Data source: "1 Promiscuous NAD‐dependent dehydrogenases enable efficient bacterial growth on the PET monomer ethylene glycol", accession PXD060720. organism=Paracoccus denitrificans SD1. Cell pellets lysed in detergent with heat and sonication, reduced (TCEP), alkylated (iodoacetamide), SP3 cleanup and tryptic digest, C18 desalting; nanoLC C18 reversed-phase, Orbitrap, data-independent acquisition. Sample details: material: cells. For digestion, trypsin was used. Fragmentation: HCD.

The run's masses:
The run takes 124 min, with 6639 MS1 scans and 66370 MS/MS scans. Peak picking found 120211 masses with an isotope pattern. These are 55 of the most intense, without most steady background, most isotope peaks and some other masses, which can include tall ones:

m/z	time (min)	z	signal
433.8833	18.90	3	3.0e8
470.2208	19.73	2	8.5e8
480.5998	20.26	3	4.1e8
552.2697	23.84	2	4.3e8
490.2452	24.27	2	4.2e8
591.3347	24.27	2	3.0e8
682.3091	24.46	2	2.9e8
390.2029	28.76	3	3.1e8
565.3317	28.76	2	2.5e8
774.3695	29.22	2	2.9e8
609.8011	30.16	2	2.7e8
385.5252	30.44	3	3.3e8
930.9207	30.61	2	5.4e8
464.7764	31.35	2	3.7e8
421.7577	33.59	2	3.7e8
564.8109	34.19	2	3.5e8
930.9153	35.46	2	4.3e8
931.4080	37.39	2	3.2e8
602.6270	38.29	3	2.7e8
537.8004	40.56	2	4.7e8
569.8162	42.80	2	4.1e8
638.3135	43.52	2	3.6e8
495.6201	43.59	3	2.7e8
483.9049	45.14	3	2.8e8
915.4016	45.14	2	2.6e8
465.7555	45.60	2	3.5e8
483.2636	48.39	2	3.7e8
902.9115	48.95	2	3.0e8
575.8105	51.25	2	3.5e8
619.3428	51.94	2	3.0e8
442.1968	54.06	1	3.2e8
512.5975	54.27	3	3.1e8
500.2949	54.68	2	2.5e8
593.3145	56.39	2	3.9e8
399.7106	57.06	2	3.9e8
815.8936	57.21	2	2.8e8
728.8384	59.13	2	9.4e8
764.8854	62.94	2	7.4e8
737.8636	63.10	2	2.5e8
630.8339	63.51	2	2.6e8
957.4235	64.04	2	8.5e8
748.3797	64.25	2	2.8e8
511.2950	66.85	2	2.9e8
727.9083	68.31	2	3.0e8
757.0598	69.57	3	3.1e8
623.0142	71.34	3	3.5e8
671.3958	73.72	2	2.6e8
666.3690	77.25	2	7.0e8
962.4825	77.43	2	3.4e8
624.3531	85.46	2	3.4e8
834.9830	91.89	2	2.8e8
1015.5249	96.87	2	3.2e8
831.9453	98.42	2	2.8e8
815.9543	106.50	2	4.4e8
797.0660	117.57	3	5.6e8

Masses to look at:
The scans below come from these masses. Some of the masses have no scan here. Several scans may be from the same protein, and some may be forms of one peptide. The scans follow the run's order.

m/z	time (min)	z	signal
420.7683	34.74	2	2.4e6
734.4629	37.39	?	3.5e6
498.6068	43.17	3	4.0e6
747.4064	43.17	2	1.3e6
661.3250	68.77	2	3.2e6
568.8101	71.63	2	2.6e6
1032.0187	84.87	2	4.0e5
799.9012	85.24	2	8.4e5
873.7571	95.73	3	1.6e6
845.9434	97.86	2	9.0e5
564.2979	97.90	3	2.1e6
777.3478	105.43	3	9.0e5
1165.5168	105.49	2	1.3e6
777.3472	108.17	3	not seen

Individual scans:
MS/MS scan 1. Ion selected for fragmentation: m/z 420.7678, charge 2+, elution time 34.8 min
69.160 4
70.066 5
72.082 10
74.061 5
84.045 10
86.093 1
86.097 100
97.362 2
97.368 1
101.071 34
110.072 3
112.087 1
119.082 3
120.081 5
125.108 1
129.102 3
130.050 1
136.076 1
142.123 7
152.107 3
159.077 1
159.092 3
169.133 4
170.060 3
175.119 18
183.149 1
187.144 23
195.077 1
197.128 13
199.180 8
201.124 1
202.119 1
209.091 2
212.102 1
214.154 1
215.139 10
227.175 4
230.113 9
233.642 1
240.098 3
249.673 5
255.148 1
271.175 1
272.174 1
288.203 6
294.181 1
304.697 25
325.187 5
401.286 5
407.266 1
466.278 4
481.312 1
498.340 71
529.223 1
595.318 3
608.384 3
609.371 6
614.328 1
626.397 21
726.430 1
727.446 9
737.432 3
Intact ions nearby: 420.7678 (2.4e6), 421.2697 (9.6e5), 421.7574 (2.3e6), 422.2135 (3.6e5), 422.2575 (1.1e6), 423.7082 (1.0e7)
Peak identities:
175.119 y1
288.203 y2
401.286 y3
498.340 y4
249.673 y4 2+
626.397 y5
727.446 y6
215.139 b2
271.175 y2-NH3
481.312 y4-NH3
609.371 y5-NH3
197.128 b2-H2O
325.187 b3-H2O
187.144 a2
199.180 internal LL-CO
202.119 internal TQ-CO
212.102 internal TQ-H2O
227.175 internal LL
230.113 internal TQ
70.066 immonium P
74.061 immonium T
84.045 immonium Q-NH3
86.097 immonium L/I
101.071 immonium Q
112.087 immonium R-NH3
Peptide candidates:
- LTQPLLR	99%
Source protein: Periplasmic nitrate reductase (napA, A1BB88)

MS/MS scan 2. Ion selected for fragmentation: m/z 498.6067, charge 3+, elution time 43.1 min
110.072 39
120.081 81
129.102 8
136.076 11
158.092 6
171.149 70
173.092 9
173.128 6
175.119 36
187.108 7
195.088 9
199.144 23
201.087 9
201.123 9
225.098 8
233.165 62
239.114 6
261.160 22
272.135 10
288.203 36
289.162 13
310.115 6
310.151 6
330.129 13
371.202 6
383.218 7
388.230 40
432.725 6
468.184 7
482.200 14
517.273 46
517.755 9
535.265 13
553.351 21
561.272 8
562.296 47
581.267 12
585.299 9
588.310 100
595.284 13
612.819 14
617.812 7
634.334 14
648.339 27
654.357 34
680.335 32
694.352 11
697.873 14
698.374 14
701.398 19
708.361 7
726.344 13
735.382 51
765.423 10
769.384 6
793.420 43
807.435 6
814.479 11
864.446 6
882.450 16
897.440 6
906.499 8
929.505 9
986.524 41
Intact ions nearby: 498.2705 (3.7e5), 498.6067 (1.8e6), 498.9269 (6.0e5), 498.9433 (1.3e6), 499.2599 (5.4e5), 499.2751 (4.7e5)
Peak identities:
175.119 y1
289.162 y2
388.230 y3
517.273 y4
588.310 y5
701.398 y6
814.479 y7
929.505 y8
986.524 y9
562.296 y10 2+
612.819 y11 2+
648.339 y12 2+
697.873 y13 2+
199.144 b2
680.335 b7
793.420 b8
906.499 b9
158.092 y1-NH3
272.135 y2-NH3
371.202 y3-NH3
171.149 a2
765.423 a8
173.092 internal AT
195.088 internal HG
201.087 internal AE
239.114 internal TH
310.115 internal HGD
310.151 internal ATH
110.072 immonium H
698.374 y13 2+ isotope
Peptide candidates:
- VVATHGDLLAEVNR	99%
Source protein: Periplasmic nitrate reductase (napA, A1BB88)

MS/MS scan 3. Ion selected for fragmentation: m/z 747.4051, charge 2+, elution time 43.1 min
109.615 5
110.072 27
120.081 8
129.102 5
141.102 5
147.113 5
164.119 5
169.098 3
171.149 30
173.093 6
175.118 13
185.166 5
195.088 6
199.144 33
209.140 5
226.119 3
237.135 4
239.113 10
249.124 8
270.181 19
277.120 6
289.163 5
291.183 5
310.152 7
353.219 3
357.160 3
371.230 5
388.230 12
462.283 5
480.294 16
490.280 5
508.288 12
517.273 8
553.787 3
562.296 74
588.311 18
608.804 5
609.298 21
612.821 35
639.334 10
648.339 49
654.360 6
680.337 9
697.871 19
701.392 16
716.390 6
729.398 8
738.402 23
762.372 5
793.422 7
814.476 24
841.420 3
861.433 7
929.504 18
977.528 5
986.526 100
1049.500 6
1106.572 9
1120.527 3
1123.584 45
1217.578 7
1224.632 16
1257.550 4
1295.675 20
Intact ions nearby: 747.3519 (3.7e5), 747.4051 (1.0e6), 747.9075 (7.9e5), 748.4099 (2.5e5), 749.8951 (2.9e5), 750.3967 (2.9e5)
Same neutral mass as scan 2, in a different charge state and at about the same time. The peaks in common include that scan's y6, y7, y8, y9, y10 2+, y11 2+, y12 2+ and y13 2+.
Peak identities:
175.118 y1
289.163 y2
388.230 y3
517.273 y4
588.311 y5
701.392 y6
814.476 y7
929.504 y8
986.526 y9
1123.584 y10
562.296 y10 2+
1224.632 y11
612.821 y11 2+
1295.675 y12
648.339 y12 2+
697.871 y13 2+
199.144 b2
270.181 b3
371.230 b4
508.288 b5
680.337 b7
793.422 b8
1106.572 b11
639.334 y12-H2O 2+
353.219 b4-H2O
490.280 b5-H2O
171.149 a2
480.294 a5
738.402 precursor-H2O 2+
173.093 internal AT
195.088 internal HG
239.113 internal TH
310.152 internal ATH
110.072 immonium H
Peptide candidates:
- VVATHGDLLAEVNR	99%
Source protein: Periplasmic nitrate reductase (napA, A1BB88)

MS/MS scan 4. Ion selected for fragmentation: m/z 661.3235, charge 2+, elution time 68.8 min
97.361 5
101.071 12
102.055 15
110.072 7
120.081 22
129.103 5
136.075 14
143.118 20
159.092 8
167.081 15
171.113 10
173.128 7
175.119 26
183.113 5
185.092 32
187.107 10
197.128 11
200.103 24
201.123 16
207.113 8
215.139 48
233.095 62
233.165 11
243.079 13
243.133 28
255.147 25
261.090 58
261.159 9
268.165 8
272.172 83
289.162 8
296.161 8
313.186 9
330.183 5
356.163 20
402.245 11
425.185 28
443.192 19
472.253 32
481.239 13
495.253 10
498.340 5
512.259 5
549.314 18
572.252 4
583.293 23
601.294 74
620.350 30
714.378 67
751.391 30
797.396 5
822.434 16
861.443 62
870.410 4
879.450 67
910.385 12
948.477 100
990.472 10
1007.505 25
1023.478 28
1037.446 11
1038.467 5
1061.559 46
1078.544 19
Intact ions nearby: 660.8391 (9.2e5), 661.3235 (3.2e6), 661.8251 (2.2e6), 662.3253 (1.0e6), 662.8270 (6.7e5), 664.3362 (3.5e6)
Peak identities:
175.119 y1
272.172 y2
472.253 y4
601.294 y5
714.378 y6
861.443 y7
948.477 y8
1061.559 y9
261.090 b2
255.147 y2-NH3
243.079 b2-H2O
356.163 b3-H2O
443.192 b4-H2O
102.055 a1
233.095 a2
173.128 internal LS-CO
183.113 internal LS-H2O
201.123 internal LS
233.165 internal FI-CO
261.159 internal FI
120.081 immonium F
Peptide candidates:
- EMLSFIEAEPR	99%
Source protein: YmdB family metallophosphoesterase (Pden_4509, A1BAM9)
Probable co-eluting peptide: ELAQGAMAFLNR/2 at m/z 660.84, with b2 243.133, y2 289.162, y3 402.245, y4 549.314, y5 620.350, y6 751.391, y8 879.450, y9 1007.505, y10 1078.544

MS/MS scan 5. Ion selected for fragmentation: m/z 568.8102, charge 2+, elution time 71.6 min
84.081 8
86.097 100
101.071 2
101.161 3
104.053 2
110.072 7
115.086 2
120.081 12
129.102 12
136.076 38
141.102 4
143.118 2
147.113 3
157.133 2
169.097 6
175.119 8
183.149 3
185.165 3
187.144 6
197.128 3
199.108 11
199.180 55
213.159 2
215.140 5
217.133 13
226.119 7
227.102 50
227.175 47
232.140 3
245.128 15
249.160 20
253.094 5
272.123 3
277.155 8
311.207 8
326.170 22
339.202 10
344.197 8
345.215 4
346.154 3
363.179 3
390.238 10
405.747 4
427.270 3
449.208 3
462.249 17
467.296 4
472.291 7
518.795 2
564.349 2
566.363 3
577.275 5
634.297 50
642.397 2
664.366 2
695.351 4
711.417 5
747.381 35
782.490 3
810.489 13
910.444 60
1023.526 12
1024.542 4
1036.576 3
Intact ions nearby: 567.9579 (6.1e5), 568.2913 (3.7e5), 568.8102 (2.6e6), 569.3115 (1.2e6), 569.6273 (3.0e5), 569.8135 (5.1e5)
Peak identities:
175.119 y1
232.140 y2
363.179 y3
462.249 y4
577.275 y5
634.297 y6
747.381 y7
910.444 y8
1023.526 y9
227.175 b2
390.238 b3
346.154 y3-NH3
199.180 a2
249.160 internal LY-CO
272.123 internal GDV
277.155 internal LY
86.097 immonium L/I
104.053 immonium M
136.076 immonium Y
Peptide candidates:
- ILYLGDVMGR	99%
Source protein: YmdB family metallophosphoesterase (Pden_4509, A1BAM9)

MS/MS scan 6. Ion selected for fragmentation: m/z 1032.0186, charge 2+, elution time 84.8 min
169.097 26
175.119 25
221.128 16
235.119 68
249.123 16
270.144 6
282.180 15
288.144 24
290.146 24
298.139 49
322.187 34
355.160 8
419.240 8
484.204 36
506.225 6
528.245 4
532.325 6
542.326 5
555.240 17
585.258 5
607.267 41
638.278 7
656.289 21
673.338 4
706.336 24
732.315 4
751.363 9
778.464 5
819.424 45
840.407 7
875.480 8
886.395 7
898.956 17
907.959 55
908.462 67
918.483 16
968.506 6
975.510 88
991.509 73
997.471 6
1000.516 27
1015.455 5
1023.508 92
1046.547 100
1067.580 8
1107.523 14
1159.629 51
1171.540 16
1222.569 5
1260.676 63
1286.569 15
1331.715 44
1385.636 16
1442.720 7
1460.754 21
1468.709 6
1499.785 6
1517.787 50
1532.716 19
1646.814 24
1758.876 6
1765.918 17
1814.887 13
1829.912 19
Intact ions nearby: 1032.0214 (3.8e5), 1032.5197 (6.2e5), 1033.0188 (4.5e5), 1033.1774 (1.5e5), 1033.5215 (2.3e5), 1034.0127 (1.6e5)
Peak identities:
175.119 y1
290.146 y2
506.225 y4
607.267 y5
706.336 y6
819.424 y7
918.483 y8
975.510 y9
1046.547 y10
1159.629 y11
1260.676 y12
1331.715 y13
1460.754 y14
1517.787 y15
1646.814 y16
907.959 y18 2+
249.123 b2
732.315 b7
898.956 y18-H2O 2+
528.245 b5-H2O
886.395 b9-H2O
221.128 a2
1023.508 precursor-NH3 2+
169.097 internal PA
270.144 internal TPA
298.139 internal PAE
355.160 internal PAEG
484.204 internal PAEGE
555.240 internal PAEGEA
908.462 y18 2+ isotope
Peptide candidates:
- FTPAEGEATLAGVLVTTDDR	99%
Source protein: YmdB family metallophosphoesterase (Pden_4509, A1BAM9)
Probable co-eluting peptide: HPALLFVDGVSSIGSM(ox)DFR/2 at m/z 1032.51, with b2 235.119, y2 322.187, b4 419.240, b5 532.325, b7 778.464, y9 1015.455, y11 1171.540, y12 1286.569, y13 1385.636, y16 1758.876, y17 1829.912

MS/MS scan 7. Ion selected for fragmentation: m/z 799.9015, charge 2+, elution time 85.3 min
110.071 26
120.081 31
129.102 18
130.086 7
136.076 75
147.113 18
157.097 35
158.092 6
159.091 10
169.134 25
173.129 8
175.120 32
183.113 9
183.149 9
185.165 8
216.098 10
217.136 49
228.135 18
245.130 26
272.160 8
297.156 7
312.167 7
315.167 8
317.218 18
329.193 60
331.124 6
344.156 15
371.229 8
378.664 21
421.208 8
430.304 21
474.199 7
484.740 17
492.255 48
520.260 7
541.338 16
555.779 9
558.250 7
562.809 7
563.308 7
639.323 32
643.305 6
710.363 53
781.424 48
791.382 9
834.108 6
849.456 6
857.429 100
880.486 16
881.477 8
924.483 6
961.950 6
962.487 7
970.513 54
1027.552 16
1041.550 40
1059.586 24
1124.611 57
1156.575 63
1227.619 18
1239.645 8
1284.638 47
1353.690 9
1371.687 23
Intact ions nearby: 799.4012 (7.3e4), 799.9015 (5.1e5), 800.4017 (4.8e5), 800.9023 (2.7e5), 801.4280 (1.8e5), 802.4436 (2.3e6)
Peak identities:
175.120 y1
329.193 y3
492.255 y4
639.323 y5
710.363 y6
857.429 y7
970.513 y8
1041.550 y9
1156.575 y10
1227.619 y11
1284.638 y12
157.097 b2
228.135 b3
315.167 b4
558.250 b7
158.092 y1-NH3
312.167 y3-NH3
297.156 b4-H2O
129.102 a2
791.382 precursor-NH3 2+
216.098 internal GAS
331.124 internal SGAD
120.081 immonium F
136.076 immonium Y
Peptide candidates:
- VGASGADALFAFYPGR	99%
Source protein: Amino acid/amide ABC transporter substrate-binding protein, HAAT family (Pden_0175, A1AYE7)

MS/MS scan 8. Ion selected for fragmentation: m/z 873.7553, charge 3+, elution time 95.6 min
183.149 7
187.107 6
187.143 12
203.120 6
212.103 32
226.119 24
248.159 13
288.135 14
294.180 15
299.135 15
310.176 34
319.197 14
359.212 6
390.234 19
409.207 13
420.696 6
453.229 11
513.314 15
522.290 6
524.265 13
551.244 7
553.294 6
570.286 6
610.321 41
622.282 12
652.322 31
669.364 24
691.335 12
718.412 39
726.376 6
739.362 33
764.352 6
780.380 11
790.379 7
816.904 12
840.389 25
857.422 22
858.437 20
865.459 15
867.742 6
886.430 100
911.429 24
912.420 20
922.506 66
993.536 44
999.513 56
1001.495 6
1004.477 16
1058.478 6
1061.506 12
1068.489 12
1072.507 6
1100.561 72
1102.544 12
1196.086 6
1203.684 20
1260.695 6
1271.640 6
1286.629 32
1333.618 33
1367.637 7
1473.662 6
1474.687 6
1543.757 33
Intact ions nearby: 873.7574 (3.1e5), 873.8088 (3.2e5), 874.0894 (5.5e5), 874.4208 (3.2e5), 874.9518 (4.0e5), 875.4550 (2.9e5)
Peak identities:
248.159 y2
319.197 y3
390.234 y4
553.294 y5
610.321 y6
739.362 y7
886.430 y8
999.513 y9
1100.561 y10
1286.629 y11
570.286 b6
726.376 b8
857.422 b9
1004.477 b10
1061.506 b11
1333.618 b14
187.107 y4-NH3 2+
226.119 b2-H2O
652.322 b7-NH3
840.389 b9-NH3
420.696 b9-NH3 2+
867.742 precursor-H2O 3+
288.135 internal WT
Peptide candidates:
- DKGPTAVGMFGSGQWTIFEGYAATK	99%
Source protein: Periplasmic nitrate reductase (napA, A1BB88)

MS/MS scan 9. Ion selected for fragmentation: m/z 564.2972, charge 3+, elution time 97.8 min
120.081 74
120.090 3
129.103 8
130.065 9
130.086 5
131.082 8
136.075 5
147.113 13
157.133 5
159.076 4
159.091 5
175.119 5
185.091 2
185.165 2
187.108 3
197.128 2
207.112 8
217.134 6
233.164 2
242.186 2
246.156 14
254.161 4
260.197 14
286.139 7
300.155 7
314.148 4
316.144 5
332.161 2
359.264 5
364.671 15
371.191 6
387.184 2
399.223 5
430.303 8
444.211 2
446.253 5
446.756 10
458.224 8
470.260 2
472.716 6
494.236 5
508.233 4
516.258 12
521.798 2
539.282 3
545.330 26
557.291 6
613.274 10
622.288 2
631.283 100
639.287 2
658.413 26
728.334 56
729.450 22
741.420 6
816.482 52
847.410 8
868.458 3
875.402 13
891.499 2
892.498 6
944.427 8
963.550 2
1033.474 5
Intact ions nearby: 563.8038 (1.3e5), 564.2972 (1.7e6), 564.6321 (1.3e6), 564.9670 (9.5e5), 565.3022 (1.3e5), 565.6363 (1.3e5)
Peak identities:
147.113 y1
260.197 y2
359.264 y3
430.303 y4
545.330 y5
658.413 y6
729.450 y7
816.482 y8
963.550 y9
254.161 b2
516.258 b4
631.283 b5
316.144 b5 2+
728.334 b6
364.671 b6 2+
875.402 b7
1033.474 b9
129.103 y1-H2O
130.086 y1-NH3
242.186 y2-H2O
521.798 y10-H2O 2+
613.274 b5-H2O
944.427 b8-H2O
472.716 b8-H2O 2+
508.233 b9-H2O 2+
622.288 b11-H2O 2+
847.410 a7
131.082 internal SA-CO
159.076 internal SA
286.139 internal DAV
300.155 internal AID
314.148 internal PFS-H2O
332.161 internal PFS
371.191 internal AIDA
387.184 internal SAID
399.223 internal IDAV
120.081 immonium F
Peptide candidates:
- RPFDDPFSAIDAVLK	99%
Source protein: YmdB family metallophosphoesterase (Pden_4509, A1BAM9)

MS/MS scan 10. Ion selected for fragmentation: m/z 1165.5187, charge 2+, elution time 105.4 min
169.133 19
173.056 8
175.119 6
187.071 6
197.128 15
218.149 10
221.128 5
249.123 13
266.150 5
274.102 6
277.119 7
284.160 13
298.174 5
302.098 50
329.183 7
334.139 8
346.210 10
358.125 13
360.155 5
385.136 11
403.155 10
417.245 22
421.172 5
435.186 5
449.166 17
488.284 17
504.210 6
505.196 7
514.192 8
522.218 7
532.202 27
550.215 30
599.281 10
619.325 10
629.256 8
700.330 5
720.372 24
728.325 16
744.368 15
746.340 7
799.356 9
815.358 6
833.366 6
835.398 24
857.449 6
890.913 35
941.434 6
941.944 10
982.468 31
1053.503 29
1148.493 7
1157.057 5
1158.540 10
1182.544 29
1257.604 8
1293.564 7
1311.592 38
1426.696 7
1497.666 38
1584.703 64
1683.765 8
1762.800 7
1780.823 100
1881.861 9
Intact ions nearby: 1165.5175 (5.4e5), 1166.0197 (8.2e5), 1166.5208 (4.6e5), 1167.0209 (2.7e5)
Peak identities:
218.149 y2
346.210 y3
417.245 y4
488.284 y5
619.325 y6
720.372 y7
835.398 y8
982.468 y9
1053.503 y10
1182.544 y11
1311.592 y12
1497.666 y13
1584.703 y14
1683.765 y15
1780.823 y16
890.913 y16 2+
1881.861 y17
941.434 y17 2+
173.056 b2
302.098 b3
449.166 b4
550.215 b5
746.340 b7
833.366 b8
1148.493 b10
329.183 y3-NH3
1762.800 y16-H2O
532.202 b5-H2O
629.256 b6-H2O
728.325 b7-H2O
815.358 b8-H2O
274.102 a3
421.172 a4
522.218 a5
169.133 internal PV-CO
187.071 internal GE
197.128 internal PV
221.128 internal FT-CO
249.123 internal FT
266.150 internal PVS-H2O
277.119 internal EF
284.160 internal PVS
298.174 internal TPV
334.139 internal GEF
435.186 internal GEFT
599.281 internal PVSWE
Peptide candidates:
- DGEFTPVSWEEAFDTMAAQAK	99%
Source protein: Periplasmic nitrate reductase (napA, A1BB88)

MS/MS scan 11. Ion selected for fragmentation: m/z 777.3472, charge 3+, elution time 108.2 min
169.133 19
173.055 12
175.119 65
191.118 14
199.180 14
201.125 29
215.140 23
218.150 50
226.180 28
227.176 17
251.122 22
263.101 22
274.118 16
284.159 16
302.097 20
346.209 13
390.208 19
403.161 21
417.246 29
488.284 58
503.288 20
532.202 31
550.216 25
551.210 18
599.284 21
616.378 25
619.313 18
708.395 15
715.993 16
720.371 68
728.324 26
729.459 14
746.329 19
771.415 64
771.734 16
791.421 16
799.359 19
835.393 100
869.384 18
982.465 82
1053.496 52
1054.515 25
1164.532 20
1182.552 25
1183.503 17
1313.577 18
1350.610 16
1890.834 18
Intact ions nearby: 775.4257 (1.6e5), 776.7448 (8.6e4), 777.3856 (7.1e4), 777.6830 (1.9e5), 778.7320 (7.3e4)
The same neutral mass as scan 10, at another charge, but 3 min later. Recurring here: scan 10's y4, y5, y6, y7, y8, y9, y10 and y11.
Peak identities:
218.150 y2
346.209 y3
417.246 y4
488.284 y5
619.313 y6
720.371 y7
835.393 y8
982.465 y9
1053.496 y10
1182.552 y11
173.055 b2
302.097 b3
550.216 b5
746.329 b7
201.125 y2-NH3
1164.532 y11-H2O
532.202 b5-H2O
728.324 b7-H2O
263.101 internal FD
274.118 internal SW
284.159 internal PVS
403.161 internal SWE
599.284 internal PVSWE
Peptide candidates:
- DGEFTPVSWEEAFDTMAAQAK	99%
Source protein: Periplasmic nitrate reductase (napA, A1BB88)

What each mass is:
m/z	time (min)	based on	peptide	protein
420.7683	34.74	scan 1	LTQPLLR	napA
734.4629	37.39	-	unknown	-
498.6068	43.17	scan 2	VVATHGDLLAEVNR	napA
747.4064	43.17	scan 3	VVATHGDLLAEVNR	napA
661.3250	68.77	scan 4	EMLSFIEAEPR	YmdB family metallophosphoesterase (A1BAM9)
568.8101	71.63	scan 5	ILYLGDVMGR	YmdB family metallophosphoesterase (A1BAM9)
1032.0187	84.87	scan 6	FTPAEGEATLAGVLVTTDDR	YmdB family metallophosphoesterase (A1BAM9)
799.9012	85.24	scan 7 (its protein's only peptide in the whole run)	VGASGADALFAFYPGR	Amino acid/amide ABC transporter substrate-binding protein, HAAT family (A1AYE7) (rests on one peptide)
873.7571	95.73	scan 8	DKGPTAVGMFGSGQWTIFEGYAATK	napA
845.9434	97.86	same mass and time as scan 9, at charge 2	RPFDDPFSAIDAVLK	YmdB family metallophosphoesterase (A1BAM9)
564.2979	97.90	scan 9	RPFDDPFSAIDAVLK	YmdB family metallophosphoesterase (A1BAM9)
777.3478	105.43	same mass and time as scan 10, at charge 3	DGEFTPVSWEEAFDTMAAQAK	napA
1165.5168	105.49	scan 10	DGEFTPVSWEEAFDTMAAQAK	napA
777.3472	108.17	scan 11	DGEFTPVSWEEAFDTMAAQAK	napA

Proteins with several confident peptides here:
- Scans 1, 2, 3, 8, 10 and 11: 4 peptides of Periplasmic nitrate reductase (napA, A1BB88). These scans cover residues 66-79, 99-105, 114-134 and 139-163 of its 831 residues.
- Scans 4, 5, 6 and 9: 4 peptides of YmdB family metallophosphoesterase (Pden_4509, A1BAM9). These scans cover residues 3-12, 74-84, 124-138 and 230-249 of its 272 residues.